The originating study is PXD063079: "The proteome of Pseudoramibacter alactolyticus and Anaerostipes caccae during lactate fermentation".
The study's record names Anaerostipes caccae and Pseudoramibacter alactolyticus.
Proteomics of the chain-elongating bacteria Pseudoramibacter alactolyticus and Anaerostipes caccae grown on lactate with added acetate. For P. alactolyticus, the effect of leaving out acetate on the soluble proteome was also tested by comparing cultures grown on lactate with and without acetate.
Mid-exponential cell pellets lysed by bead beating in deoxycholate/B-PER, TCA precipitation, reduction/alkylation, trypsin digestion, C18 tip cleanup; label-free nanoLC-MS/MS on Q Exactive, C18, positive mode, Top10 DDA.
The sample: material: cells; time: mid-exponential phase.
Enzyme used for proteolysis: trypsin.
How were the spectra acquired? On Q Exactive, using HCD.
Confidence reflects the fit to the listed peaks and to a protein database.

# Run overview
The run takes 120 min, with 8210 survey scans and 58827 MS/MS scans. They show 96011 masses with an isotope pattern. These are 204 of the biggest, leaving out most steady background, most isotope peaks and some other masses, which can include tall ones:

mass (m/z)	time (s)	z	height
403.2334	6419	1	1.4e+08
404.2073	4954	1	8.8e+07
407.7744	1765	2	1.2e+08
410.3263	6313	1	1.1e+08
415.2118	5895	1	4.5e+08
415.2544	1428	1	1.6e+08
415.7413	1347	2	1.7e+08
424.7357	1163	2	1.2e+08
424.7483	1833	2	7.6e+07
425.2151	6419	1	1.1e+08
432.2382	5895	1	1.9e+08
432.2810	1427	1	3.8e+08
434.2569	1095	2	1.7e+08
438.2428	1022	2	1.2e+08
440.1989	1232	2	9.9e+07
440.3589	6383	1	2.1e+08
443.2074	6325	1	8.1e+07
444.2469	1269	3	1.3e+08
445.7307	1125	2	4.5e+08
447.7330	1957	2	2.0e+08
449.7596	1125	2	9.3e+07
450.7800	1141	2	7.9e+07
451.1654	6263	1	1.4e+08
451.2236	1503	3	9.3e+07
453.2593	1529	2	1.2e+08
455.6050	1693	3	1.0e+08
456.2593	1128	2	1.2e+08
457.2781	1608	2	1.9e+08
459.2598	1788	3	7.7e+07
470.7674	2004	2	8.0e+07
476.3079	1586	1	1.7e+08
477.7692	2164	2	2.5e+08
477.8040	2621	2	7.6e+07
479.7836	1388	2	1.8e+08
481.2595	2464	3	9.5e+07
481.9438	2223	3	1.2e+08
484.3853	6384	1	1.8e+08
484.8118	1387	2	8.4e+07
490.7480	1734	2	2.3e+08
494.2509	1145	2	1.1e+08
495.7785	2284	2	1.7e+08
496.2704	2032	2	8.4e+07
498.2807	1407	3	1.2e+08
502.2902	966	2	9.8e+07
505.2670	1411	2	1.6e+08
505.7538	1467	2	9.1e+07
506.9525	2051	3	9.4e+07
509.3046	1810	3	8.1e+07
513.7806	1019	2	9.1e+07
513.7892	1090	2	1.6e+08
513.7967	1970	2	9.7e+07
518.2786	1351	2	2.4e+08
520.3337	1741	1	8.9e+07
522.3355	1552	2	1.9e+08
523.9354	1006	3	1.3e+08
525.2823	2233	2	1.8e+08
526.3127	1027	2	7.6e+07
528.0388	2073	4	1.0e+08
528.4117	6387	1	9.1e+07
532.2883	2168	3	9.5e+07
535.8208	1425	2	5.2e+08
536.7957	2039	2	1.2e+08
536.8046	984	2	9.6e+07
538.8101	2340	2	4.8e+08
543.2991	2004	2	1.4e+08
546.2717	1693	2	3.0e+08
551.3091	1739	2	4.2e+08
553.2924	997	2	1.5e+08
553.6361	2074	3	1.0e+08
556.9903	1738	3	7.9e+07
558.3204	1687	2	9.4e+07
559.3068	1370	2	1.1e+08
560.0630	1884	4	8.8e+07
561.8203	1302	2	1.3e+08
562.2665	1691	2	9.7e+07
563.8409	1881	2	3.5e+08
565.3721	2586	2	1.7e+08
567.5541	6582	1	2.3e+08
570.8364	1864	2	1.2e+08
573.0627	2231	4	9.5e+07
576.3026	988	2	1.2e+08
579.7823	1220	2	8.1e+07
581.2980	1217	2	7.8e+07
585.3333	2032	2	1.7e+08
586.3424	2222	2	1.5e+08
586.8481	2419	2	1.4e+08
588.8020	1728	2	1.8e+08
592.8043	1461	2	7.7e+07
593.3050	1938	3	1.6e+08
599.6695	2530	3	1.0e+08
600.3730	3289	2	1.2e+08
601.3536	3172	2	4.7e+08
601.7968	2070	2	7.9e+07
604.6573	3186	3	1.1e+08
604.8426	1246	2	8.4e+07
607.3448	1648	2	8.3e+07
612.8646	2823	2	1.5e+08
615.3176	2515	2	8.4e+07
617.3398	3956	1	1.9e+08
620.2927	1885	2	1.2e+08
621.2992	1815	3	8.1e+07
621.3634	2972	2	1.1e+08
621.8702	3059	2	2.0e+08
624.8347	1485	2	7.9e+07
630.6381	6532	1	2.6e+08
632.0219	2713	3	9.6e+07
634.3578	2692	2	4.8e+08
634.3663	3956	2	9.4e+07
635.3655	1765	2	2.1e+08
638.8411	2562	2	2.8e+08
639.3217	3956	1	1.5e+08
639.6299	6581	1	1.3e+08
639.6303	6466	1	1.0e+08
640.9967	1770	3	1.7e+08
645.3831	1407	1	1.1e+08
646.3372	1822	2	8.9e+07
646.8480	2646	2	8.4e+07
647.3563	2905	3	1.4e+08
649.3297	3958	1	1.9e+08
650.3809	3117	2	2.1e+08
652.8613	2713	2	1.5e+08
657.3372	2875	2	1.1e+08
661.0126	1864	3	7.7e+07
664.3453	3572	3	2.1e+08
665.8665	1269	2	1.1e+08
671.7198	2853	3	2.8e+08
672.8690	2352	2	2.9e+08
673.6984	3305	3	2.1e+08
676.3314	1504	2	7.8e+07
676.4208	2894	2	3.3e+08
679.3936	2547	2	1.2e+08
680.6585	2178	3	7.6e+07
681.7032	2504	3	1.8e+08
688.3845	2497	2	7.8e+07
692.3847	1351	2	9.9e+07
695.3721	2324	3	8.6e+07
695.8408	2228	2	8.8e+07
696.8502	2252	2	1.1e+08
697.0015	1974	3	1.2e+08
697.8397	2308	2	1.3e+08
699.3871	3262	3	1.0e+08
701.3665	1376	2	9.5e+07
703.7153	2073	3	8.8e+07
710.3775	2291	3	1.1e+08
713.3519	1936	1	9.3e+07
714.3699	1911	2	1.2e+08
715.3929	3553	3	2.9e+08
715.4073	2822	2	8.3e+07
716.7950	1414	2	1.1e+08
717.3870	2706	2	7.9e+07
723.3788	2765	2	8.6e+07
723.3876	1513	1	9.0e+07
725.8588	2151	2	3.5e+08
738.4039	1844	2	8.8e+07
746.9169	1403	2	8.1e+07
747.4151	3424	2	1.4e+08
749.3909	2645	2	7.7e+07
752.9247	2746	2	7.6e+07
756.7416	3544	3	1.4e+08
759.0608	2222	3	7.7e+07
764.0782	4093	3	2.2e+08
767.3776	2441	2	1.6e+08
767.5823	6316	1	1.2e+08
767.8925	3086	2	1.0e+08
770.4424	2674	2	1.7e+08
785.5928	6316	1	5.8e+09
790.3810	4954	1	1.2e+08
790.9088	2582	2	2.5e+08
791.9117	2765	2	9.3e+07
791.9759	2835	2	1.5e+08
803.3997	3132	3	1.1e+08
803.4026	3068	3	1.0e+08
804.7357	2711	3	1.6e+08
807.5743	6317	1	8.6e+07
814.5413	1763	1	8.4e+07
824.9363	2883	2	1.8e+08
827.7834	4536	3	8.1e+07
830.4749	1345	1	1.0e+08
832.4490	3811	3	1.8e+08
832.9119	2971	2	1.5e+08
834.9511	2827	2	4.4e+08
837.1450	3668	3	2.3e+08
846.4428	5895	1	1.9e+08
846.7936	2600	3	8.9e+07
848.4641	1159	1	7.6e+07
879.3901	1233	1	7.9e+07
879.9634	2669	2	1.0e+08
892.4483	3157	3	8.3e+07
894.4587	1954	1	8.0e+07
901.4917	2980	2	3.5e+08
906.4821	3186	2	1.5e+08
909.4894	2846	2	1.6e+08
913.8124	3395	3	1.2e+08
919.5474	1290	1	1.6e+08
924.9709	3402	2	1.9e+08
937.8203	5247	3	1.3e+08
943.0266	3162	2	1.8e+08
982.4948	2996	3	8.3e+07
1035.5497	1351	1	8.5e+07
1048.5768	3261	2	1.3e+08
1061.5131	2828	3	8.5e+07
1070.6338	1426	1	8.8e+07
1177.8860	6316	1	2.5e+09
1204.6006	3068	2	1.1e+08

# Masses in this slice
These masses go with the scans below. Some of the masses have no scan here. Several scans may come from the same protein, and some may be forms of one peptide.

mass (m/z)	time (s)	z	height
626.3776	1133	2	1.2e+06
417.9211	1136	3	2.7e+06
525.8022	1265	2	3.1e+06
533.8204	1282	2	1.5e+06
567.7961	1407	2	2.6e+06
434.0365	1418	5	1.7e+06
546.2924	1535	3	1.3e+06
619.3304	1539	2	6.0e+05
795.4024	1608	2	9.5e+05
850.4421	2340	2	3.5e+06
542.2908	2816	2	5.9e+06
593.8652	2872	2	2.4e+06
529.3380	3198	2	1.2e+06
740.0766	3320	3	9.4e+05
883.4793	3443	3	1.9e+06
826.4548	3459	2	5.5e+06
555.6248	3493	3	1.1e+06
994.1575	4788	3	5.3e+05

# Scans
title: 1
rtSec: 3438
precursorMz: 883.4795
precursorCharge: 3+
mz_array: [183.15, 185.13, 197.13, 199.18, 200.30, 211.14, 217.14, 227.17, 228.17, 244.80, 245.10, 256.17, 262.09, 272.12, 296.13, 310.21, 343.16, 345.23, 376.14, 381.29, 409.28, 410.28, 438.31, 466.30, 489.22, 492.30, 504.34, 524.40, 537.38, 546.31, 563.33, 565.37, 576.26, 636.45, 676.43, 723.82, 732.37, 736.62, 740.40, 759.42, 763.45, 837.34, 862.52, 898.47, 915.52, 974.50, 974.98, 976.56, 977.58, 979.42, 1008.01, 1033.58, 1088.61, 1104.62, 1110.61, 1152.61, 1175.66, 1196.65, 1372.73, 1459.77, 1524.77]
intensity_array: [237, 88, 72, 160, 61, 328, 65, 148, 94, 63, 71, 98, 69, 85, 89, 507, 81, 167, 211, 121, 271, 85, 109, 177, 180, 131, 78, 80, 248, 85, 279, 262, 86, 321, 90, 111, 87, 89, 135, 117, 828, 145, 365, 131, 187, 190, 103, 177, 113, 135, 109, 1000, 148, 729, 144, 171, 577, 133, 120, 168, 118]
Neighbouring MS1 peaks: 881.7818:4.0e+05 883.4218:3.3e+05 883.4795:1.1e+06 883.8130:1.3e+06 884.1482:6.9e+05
Sequences that fit: no peptide assigned

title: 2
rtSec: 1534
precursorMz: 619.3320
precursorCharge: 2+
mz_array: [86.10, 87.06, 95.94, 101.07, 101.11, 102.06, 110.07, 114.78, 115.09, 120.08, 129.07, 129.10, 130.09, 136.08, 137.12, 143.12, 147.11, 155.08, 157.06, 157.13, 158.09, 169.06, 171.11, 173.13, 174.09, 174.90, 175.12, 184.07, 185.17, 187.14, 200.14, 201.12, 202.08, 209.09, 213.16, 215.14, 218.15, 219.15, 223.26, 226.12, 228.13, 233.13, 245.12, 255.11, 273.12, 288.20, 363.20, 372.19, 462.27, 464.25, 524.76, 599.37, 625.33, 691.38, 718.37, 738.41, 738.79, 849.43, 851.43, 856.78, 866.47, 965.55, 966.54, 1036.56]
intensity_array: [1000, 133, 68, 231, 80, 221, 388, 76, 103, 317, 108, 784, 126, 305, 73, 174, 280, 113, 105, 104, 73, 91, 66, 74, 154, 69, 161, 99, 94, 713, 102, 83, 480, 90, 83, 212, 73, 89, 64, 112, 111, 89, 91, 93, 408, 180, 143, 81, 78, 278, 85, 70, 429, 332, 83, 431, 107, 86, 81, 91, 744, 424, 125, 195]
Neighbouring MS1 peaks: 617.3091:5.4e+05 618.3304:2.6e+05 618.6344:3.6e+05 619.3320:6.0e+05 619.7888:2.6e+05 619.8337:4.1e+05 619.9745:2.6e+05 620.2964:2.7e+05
Sequences that fit:
* NSAVQIYVTSR	very strong
Source protein: NAD-dependent epimerase/dehydratase domain-containing protein (ANACAC_02942, B0MHI0, Anaerostipes caccae)
Fragment assignments: 86.10 is immonium L/I; 87.06 is a1; 101.07 is immonium Q; 136.08 is immonium Y; 143.12 is AV-CO internal; 158.09 is y1-NH3; 171.11 is AV internal; 173.13 is VT-CO internal; 174.09 is a2; 175.12 is y1; 184.07 is b2-H2O; 200.14 is VQ-CO internal; 201.12 is VT internal; 202.08 is b2; 228.13 is VQ internal; 245.12 is a3; 255.11 is b3-H2O; 273.12 is b3; 363.20 is y3; 372.19 is b4; 462.27 is y4; 625.33 is y5; 738.41 is y6; 866.47 is y7; 965.55 is y8

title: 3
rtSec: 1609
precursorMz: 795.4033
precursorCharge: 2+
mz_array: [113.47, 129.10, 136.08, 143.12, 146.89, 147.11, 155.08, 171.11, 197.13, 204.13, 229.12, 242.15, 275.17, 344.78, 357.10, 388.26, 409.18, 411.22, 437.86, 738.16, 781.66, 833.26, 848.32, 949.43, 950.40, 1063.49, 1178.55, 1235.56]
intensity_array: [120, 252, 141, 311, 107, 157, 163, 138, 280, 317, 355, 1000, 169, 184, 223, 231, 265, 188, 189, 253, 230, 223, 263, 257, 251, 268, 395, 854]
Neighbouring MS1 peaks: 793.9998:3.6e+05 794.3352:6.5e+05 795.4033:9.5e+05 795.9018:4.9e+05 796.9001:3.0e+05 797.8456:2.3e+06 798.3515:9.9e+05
Sequences that fit:
* AAVIGGC[Carbamidomethyl]DGTSNVLAGK	strong
Source protein: Nicotinate phosphoribosyltransferase (pncB, B0MI09, Anaerostipes caccae)
Fragment assignments: 129.10 is y1-H2O; 143.12 is AV-CO internal; 147.11 is y1; 171.11 is AV internal; 204.13 is y2; 242.15 is b3; 275.17 is y3; 388.26 is y4; 1178.55 is y12; 1235.56 is y13

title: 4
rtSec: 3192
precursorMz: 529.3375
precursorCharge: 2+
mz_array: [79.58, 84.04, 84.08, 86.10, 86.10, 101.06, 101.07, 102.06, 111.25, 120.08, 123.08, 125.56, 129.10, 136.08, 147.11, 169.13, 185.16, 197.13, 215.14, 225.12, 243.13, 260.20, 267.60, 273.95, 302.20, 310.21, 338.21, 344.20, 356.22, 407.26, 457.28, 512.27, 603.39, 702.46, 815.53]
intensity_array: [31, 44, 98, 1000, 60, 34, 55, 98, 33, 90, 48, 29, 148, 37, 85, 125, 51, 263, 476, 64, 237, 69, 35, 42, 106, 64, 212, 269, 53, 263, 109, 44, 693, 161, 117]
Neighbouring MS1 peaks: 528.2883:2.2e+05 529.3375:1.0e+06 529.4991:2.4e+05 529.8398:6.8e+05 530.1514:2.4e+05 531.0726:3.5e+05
Sequences that fit:
* ELLVPVFLK	very strong
Source protein: Nicotinate phosphoribosyltransferase (pncB, B0MI09, Anaerostipes caccae)
Fragment assignments: 84.04 is immonium E-H2O; 84.08 is immonium K-NH3; 86.10 is immonium L/I; 102.06 is a1; 120.08 is immonium F; 129.10 is y1-H2O; 147.11 is y1; 169.13 is VP-CO internal; 197.13 is VP internal; 215.14 is a2; 225.12 is b2-H2O; 243.13 is b2; 260.20 is y2; 302.20 is y5++; 338.21 is b3-H2O; 344.20 is PVF internal; 356.22 is b3; 407.26 is y3; 457.28 is PVFL internal; 603.39 is y5; 702.46 is y6

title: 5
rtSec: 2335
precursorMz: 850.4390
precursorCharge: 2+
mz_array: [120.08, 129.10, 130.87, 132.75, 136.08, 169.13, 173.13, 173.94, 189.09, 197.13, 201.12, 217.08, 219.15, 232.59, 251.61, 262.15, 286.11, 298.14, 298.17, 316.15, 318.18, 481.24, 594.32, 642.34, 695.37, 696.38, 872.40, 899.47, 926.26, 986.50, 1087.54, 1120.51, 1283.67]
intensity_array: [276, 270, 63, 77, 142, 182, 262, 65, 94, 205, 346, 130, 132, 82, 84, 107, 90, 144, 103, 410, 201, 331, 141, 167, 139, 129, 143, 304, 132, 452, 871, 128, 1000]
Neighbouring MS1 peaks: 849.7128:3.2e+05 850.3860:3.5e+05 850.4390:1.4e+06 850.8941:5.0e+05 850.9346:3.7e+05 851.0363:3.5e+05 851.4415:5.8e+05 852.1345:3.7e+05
Sequences that fit:
* LSDTPVTSGFTIYGGGK	strong
Source protein: Uncharacterized protein (ANACAC_03205, B0MGW8, Anaerostipes caccae)
Fragment assignments: 120.08 is immonium F; 129.10 is y1-H2O; 136.08 is immonium Y; 169.13 is PV-CO internal; 173.13 is a2; 189.09 is TS internal; 197.13 is PV internal; 201.12 is b2; 217.08 is DT internal; 298.14 is b3-H2O; 298.17 is TPV internal; 316.15 is b3; 318.18 is y4; 481.24 is y5; 594.32 is y6; 642.34 is y13++; 695.37 is y7; 986.50 is y10; 1087.54 is y11; 1283.67 is y13

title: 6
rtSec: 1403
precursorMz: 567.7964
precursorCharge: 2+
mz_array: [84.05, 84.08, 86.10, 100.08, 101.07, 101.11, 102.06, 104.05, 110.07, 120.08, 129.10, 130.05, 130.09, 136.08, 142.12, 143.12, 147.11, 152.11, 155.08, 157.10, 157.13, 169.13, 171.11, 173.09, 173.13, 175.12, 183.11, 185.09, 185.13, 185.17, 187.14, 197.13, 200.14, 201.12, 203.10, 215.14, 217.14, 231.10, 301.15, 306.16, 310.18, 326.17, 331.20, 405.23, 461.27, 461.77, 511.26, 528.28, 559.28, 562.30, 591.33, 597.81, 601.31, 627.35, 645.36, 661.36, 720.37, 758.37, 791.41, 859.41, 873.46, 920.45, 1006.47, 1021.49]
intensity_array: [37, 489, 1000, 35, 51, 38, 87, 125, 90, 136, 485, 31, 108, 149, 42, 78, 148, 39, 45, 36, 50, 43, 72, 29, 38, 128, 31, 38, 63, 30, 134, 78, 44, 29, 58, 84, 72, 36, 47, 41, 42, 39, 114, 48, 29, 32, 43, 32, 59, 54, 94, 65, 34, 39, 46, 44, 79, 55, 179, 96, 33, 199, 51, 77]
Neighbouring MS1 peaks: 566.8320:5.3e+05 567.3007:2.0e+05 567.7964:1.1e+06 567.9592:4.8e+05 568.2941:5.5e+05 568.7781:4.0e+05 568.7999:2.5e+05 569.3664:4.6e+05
Sequences that fit:
* LTEAESVVMR	very strong
Source protein: Transcriptional regulator, BlaI/MecI/CopY family (ANACAC_00473, B0MA98, Anaerostipes caccae)
Fragment assignments: 84.05 is immonium E-H2O; 86.10 is immonium L/I; 102.06 is immonium E; 104.05 is immonium M; 175.12 is y1; 187.14 is a2; 197.13 is b2-H2O; 203.10 is TE-CO internal; 215.14 is b2; 231.10 is TE internal; 306.16 is y2; 326.17 is b3-H2O; 405.23 is y3; 511.26 is y9++; 559.28 is prec-NH3++; 591.33 is y5; 720.37 is y6; 791.41 is y7; 920.45 is y8; 1021.49 is y9

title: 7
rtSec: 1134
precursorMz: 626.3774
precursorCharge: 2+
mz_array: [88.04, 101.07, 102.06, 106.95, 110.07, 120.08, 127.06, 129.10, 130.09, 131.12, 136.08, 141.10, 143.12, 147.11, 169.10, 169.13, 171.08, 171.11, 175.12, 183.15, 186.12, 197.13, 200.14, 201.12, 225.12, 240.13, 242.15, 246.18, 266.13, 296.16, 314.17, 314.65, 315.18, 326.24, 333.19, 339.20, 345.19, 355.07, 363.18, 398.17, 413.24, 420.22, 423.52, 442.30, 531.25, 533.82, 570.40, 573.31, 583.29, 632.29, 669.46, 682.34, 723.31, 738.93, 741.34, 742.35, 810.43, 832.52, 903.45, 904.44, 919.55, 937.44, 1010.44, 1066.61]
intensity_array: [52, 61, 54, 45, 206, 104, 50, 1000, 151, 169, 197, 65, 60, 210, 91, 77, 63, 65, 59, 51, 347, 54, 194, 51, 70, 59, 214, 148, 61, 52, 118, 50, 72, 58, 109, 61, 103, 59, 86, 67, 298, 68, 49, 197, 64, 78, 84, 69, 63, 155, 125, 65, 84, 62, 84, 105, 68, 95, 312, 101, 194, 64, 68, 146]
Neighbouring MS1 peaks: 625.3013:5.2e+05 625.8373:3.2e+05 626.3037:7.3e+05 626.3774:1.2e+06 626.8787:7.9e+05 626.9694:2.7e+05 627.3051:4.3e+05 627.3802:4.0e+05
Sequences that fit:
* GKFSYVKPVVK	very strong
Source protein: Transcriptional regulator, BlaI/MecI/CopY family (ANACAC_00473, B0MA98, Anaerostipes caccae)
Fragment assignments: 120.08 is immonium F; 129.10 is y1-H2O; 130.09 is y1-NH3; 136.08 is immonium Y; 147.11 is y1; 169.10 is b2-NH3; 186.12 is b2; 246.18 is y2; 315.18 is b3-H2O; 333.19 is b3; 398.17 is FSY internal; 420.22 is b4; 442.30 is y4; 533.82 is y9++; 570.40 is y5; 583.29 is b5; 669.46 is y6; 682.34 is b6; 832.52 is y7; 919.55 is y8; 1066.61 is y9

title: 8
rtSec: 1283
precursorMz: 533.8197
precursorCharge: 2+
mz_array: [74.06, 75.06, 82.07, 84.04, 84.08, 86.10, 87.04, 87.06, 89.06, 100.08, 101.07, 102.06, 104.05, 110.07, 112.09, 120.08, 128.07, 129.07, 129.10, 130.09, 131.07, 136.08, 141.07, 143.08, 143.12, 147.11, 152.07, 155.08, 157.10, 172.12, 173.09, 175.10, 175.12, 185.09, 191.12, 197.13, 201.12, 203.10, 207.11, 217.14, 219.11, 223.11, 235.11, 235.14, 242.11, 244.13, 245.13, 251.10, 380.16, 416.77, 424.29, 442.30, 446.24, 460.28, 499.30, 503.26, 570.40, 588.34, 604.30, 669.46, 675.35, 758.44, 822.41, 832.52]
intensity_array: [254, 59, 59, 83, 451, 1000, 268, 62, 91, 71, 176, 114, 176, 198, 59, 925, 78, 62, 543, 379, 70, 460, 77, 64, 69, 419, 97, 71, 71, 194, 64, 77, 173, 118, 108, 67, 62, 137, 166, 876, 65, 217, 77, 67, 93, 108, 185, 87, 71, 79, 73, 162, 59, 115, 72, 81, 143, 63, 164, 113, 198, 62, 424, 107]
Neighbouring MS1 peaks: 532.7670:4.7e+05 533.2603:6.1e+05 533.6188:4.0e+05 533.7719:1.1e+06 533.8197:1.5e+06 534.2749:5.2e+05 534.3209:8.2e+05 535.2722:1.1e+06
Relative to scan 7, this peptide measures about 185.12 Da lighter. Recurring here: that scan's y1, y4, y5, y6 and y7. Moved by the same mass: scan 7's b4 to 235.11 (b2 here).
Sequences that fit:
* FSYVKPVVK	very strong
Source protein: Transcriptional regulator, BlaI/MecI/CopY family (ANACAC_00473, B0MA98, Anaerostipes caccae)
Fragment assignments: 84.08 is immonium K-NH3; 120.08 is immonium F; 129.10 is y1-H2O; 130.09 is y1-NH3; 136.08 is immonium Y; 147.11 is y1; 207.11 is a2; 235.11 is b2; 380.16 is b3-H2O; 416.77 is y7++; 424.29 is y4-H2O; 442.30 is y4; 460.28 is y8++; 570.40 is y5; 669.46 is y6; 832.52 is y7

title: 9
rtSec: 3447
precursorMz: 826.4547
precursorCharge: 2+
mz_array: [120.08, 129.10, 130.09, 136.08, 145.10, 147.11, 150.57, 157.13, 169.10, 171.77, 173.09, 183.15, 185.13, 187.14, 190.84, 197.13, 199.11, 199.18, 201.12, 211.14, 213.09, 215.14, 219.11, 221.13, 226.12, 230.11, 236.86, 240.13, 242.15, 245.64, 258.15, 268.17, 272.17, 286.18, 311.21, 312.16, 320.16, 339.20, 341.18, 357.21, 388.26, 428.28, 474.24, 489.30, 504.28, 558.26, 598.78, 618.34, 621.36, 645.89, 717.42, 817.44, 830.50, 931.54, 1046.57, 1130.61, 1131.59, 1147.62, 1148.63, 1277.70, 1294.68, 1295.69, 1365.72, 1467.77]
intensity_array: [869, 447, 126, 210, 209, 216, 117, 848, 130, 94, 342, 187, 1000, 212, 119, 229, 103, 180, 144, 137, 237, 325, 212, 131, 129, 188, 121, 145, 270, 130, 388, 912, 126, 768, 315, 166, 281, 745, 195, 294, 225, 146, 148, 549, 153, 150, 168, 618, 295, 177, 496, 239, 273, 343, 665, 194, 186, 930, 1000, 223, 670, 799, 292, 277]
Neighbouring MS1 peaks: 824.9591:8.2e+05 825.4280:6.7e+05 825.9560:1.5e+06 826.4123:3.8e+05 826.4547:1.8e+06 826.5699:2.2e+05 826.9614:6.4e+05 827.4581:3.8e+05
Sequences that fit: not identified

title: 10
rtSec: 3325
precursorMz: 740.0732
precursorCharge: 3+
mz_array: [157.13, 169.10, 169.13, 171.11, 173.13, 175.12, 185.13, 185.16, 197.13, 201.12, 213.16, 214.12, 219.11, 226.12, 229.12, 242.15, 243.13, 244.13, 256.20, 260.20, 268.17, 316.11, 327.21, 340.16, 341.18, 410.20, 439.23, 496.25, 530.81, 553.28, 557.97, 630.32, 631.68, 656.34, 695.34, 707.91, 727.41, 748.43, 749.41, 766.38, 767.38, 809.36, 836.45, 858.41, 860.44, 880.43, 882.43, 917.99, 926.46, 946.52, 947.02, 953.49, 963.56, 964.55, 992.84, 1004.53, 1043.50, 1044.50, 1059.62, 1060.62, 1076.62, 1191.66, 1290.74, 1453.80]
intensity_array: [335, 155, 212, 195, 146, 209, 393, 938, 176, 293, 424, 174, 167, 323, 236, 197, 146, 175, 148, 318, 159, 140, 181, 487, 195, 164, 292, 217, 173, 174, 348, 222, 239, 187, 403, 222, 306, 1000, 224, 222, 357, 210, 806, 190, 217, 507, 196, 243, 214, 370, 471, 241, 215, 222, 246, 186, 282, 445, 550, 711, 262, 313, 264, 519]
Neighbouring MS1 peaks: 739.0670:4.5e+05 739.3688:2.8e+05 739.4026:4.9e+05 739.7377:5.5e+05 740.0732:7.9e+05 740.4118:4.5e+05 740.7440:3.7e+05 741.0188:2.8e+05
Sequences that fit:
* LVNPQNVYVDLSKPLYDLK	strong
Source protein: Nicotinate phosphoribosyltransferase (pncB, B0MI09, Anaerostipes caccae)
Fragment assignments: 185.16 is a2; 213.16 is b2; 260.20 is y2; 327.21 is b3; 340.16 is NPQ internal; 439.23 is VNPQ internal; 727.41 is y12++; 748.43 is y6; 946.52 is y16++; 947.02 is y16++ iso1; 963.56 is y8; 1059.62 is y9-NH3; 1060.62 is y9-NH3 iso1; 1076.62 is y9; 1191.66 is y10; 1290.74 is y11; 1453.80 is y12

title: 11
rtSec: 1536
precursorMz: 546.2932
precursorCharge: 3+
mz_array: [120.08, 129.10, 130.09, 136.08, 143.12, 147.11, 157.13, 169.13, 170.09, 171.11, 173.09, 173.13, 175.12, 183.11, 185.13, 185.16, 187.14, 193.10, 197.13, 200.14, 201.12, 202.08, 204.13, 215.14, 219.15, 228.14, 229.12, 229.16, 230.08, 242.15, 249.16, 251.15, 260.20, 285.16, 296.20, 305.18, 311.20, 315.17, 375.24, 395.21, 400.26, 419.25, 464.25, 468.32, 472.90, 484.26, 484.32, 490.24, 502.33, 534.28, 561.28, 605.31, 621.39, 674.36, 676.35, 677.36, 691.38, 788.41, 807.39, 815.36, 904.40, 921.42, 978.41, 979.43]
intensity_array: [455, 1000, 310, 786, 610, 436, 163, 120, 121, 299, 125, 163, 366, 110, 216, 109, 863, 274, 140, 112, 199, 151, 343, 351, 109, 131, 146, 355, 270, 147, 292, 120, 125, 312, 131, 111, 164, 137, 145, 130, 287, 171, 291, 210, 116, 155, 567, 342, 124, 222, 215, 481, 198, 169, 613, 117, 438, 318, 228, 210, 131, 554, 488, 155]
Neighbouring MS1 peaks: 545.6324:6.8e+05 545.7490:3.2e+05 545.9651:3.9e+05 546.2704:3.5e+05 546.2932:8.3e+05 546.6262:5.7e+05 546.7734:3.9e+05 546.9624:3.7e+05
Sequences that fit: no reliable match

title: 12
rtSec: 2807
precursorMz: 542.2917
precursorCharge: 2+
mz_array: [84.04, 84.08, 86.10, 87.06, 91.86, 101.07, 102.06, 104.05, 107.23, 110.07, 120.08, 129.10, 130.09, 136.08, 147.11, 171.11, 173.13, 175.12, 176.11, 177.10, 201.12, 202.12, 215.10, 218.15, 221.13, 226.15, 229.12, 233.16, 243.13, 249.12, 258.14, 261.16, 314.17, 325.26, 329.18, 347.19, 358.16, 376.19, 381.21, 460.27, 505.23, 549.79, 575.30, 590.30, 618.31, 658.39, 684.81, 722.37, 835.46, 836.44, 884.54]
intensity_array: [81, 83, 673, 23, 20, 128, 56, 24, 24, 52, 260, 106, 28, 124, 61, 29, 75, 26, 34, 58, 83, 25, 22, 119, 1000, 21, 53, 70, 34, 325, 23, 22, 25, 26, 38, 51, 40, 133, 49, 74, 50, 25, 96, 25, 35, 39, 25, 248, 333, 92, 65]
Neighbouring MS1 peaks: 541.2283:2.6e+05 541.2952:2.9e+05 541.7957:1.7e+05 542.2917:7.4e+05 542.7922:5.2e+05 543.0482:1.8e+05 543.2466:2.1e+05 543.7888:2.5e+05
Sequences that fit:
* TFLFDLEAK	very strong
Source protein: Transcriptional regulator, BlaI/MecI/CopY family (ANACAC_00473, B0MA98, Anaerostipes caccae)
Fragment assignments: 84.04 is immonium E-H2O; 84.08 is immonium K-NH3; 86.10 is immonium L/I; 102.06 is immonium E; 120.08 is immonium F; 129.10 is y1-H2O; 130.09 is y1-NH3; 147.11 is y1; 201.12 is y2-NH3; 218.15 is y2; 221.13 is a2; 229.12 is DL internal; 233.16 is FL-CO internal; 243.13 is LE internal; 249.12 is b2; 261.16 is FL internal; 329.18 is y3-H2O; 347.19 is y3; 358.16 is DLE internal; 376.19 is LFD internal; 460.27 is y4; 505.23 is FDLE internal; 575.30 is y5; 722.37 is y6; 835.46 is y7

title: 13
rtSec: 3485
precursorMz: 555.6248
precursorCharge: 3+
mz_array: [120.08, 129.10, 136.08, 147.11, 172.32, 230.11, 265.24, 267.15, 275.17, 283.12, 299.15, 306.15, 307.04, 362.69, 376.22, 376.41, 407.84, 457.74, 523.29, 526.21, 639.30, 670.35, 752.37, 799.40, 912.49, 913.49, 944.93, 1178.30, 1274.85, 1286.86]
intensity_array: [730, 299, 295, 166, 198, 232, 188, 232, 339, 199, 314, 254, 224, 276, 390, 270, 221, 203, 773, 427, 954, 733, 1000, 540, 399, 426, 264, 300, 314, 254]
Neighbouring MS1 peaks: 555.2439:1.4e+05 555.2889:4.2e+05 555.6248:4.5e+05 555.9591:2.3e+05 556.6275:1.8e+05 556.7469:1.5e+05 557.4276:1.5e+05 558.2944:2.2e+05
Sequences that fit:
* LDHC[Carbamidomethyl]LLLEFFTQK isolated at M+1	very strong
Source protein: Acetylglutamate kinase (argB, B0MCG0, Anaerostipes caccae)
Fragment assignments: 120.08 is immonium F; 129.10 is y1-H2O; 147.11 is y1; 230.11 is TQ internal; 275.17 is y2; 376.22 is y3; 523.29 is y4; 526.21 is b4; 639.30 is b5; 670.35 is y5; 752.37 is b6; 799.40 is y6; 912.49 is y7; 913.49 is y7 iso1

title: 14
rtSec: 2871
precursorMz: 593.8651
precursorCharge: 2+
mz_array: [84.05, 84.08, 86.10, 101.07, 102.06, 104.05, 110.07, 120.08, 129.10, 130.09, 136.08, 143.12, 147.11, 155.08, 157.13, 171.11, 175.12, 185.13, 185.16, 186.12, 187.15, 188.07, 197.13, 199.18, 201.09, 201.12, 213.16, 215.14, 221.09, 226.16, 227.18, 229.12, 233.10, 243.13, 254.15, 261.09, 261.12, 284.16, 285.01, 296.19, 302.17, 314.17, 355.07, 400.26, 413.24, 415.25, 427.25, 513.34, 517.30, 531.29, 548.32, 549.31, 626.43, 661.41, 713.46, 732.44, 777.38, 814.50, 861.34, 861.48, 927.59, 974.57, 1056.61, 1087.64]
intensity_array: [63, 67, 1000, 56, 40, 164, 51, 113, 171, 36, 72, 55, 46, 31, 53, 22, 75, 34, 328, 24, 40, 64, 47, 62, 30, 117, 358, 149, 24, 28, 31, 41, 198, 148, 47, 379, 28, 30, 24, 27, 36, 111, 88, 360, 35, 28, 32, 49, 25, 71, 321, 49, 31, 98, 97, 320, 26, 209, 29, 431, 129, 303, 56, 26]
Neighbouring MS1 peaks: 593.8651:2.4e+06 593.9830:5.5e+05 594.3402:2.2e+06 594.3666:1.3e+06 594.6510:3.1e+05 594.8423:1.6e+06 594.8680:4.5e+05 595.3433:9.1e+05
Sequences that fit:
* VLIEALPYIR	very strong
Source protein: Acetylglutamate kinase (argB, B0MCG0, Anaerostipes caccae)
Fragment assignments: 84.05 is immonium E-H2O; 86.10 is immonium L/I; 102.06 is immonium E; 136.08 is immonium Y; 157.13 is AL-CO internal; 175.12 is y1; 185.13 is AL internal; 185.16 is a2; 199.18 is LI-CO internal; 201.09 is EA internal; 213.16 is b2; 215.14 is IE-CO internal; 227.18 is LI internal; 243.13 is IE internal; 314.17 is IEA internal; 531.29 is y4-NH3; 548.32 is y4; 661.41 is y5; 732.44 is y6; 861.48 is y7; 974.57 is y8

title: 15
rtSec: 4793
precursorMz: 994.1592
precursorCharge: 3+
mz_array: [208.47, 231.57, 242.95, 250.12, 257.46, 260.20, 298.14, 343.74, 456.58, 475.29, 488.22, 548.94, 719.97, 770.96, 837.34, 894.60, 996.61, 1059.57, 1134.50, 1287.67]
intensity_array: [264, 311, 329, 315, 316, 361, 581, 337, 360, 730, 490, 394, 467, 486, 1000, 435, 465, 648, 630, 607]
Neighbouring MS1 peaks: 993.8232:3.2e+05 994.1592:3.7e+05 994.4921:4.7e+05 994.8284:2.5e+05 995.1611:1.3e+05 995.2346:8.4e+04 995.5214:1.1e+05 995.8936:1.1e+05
Sequences that fit:
* AM[Oxidation]LDDAGFPEAIISASSDLDENLIQSLK isolated at M+1	weak
Source protein: Nicotinate phosphoribosyltransferase (pncB, B0MI09, Anaerostipes caccae), if the peptide is right
Fragment assignments: 260.20 is y2; 298.14 is PEA internal; 475.29 is y4; 837.34 is b8; 1059.57 is y9; 1134.50 is b11; 1287.67 is y11

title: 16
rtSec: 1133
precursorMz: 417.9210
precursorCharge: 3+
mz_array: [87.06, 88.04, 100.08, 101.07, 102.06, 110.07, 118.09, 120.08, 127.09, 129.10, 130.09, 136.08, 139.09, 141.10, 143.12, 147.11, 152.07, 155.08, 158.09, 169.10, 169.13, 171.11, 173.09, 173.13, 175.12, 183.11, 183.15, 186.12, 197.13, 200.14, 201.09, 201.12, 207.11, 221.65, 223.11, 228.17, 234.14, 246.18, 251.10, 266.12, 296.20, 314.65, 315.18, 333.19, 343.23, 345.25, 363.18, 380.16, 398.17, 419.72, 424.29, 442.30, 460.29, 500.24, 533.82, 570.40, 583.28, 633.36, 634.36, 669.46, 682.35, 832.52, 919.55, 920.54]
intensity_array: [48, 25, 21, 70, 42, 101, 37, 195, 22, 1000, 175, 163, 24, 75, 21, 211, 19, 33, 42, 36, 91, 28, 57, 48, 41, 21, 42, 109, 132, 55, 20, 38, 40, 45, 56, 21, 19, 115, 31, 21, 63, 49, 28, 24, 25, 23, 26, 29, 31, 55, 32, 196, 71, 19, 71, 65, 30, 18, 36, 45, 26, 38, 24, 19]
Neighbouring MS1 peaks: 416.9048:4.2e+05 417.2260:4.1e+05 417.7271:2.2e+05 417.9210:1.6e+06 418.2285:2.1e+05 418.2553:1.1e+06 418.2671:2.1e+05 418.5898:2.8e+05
The same neutral mass as scan 7, in a different charge state and at about the same time. The peaks in common include scan 7's y1, y2, y4, y5, y6, y7, y8 and y9++.
Sequences that fit:
* GKFSYVKPVVK	very strong
Source protein: Transcriptional regulator, BlaI/MecI/CopY family (ANACAC_00473, B0MA98, Anaerostipes caccae)
Fragment assignments: 120.08 is immonium F; 129.10 is y1-H2O; 130.09 is y1-NH3; 136.08 is immonium Y; 147.11 is y1; 158.09 is b3-H2O++; 169.10 is b2-NH3; 169.13 is PV-CO internal; 173.13 is y3++; 186.12 is b2; 197.13 is PV internal; 221.65 is y4++; 223.11 is SY-CO internal; 228.17 is y2-H2O; 246.18 is y2; 251.10 is SY internal; 296.20 is PVV internal; 315.18 is b3-H2O; 333.19 is b3; 345.25 is y3; 380.16 is FSY-H2O internal; 398.17 is FSY internal; 424.29 is y4-H2O; 442.30 is y4; 460.29 is y8++; 533.82 is y9++; 570.40 is y5; 583.28 is b5; 669.46 is y6; 682.35 is b6; 832.52 is y7; 919.55 is y8

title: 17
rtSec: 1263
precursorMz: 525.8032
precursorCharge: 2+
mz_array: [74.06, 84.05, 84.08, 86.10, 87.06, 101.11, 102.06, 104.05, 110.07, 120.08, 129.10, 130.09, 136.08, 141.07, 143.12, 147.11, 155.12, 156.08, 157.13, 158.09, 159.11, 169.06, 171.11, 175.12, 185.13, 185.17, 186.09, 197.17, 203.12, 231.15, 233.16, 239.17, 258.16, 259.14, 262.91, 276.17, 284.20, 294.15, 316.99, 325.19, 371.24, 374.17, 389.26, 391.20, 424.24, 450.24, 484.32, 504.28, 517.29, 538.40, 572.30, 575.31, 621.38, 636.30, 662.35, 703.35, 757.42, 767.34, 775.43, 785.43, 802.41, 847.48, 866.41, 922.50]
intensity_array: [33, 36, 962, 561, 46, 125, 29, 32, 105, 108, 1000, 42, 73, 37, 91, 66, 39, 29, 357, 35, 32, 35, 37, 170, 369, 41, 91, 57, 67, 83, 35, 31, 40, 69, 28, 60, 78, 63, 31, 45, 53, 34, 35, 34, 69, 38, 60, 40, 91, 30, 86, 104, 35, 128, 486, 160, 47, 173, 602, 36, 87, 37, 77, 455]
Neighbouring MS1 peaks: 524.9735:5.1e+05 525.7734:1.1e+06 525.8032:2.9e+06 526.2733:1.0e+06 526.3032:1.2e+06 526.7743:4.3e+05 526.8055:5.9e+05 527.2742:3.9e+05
Sequences that fit:
* KFISALSER	very strong
Source protein: Transcriptional regulator, BlaI/MecI/CopY family (ANACAC_00473, B0MA98, Anaerostipes caccae)
Fragment assignments: 84.05 is immonium E-H2O; 84.08 is immonium K-NH3; 86.10 is immonium L/I; 101.11 is a1; 102.06 is immonium E; 120.08 is immonium F; 158.09 is y1-NH3; 175.12 is y1; 258.16 is b2-H2O; 259.14 is b2-NH3; 276.17 is b2; 371.24 is b3-H2O; 374.17 is y3-NH3; 389.26 is b3; 391.20 is y3; 504.28 is y4; 517.29 is prec-NH3++; 575.31 is y5; 662.35 is y6; 757.42 is y7-H2O; 775.43 is y7; 922.50 is y8

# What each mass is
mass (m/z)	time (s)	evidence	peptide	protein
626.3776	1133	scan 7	GKFSYVKPVVK	Transcriptional regulator, BlaI/MecI/CopY family (B0MA98)
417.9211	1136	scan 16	GKFSYVKPVVK	Transcriptional regulator, BlaI/MecI/CopY family (B0MA98)
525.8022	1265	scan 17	KFISALSER	Transcriptional regulator, BlaI/MecI/CopY family (B0MA98)
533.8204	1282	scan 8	FSYVKPVVK	Transcriptional regulator, BlaI/MecI/CopY family (B0MA98)
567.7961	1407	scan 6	LTEAESVVMR	Transcriptional regulator, BlaI/MecI/CopY family (B0MA98)
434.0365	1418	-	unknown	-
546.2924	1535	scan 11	unknown	-
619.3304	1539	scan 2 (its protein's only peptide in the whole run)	NSAVQIYVTSR	NAD-dependent epimerase/dehydratase domain-containing protein (B0MHI0) (rests on one peptide)
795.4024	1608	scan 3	AAVIGGC[Carbamidomethyl]DGTSNVLAGK	pncB
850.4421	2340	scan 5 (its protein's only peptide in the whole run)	LSDTPVTSGFTIYGGGK	Uncharacterized protein (B0MGW8) (rests on one peptide)
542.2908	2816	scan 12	TFLFDLEAK	Transcriptional regulator, BlaI/MecI/CopY family (B0MA98)
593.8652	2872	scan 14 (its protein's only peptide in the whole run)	VLIEALPYIR	argB (rests on one peptide)
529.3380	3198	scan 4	ELLVPVFLK	pncB
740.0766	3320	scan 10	LVNPQNVYVDLSKPLYDLK	pncB
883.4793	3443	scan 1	unknown	-
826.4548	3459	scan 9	unknown	-
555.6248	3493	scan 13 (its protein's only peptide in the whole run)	LDHC[Carbamidomethyl]LLLEFFTQK isolated at M+1	argB (rests on one peptide)
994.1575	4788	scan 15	AM[Oxidation]LDDAGFPEAIISASSDLDENLIQSLK isolated at M+1 (uncertain)	pncB, if the peptide is right

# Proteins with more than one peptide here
- Scans 3, 4 and 10: 3 peptides of Nicotinate phosphoribosyltransferase (pncB, B0MI09, Anaerostipes caccae). These scans cover residues 172-188, 417-425 and 456-474 of its 482 residues. Scan 15 may belong here too.
- Scans 6, 7, 8, 12, 16 and 17: 5 peptides of Transcriptional regulator, BlaI/MecI/CopY family (ANACAC_00473, B0MA98, Anaerostipes caccae). These scans cover residues 6-15, 49-57, 66-76 and 99-107 of its 126 residues.
- Scans 13 and 14: 2 peptides of Acetylglutamate kinase (argB, B0MCG0, Anaerostipes caccae). These scans cover residues 15-24 and 270-282 of its 294 residues.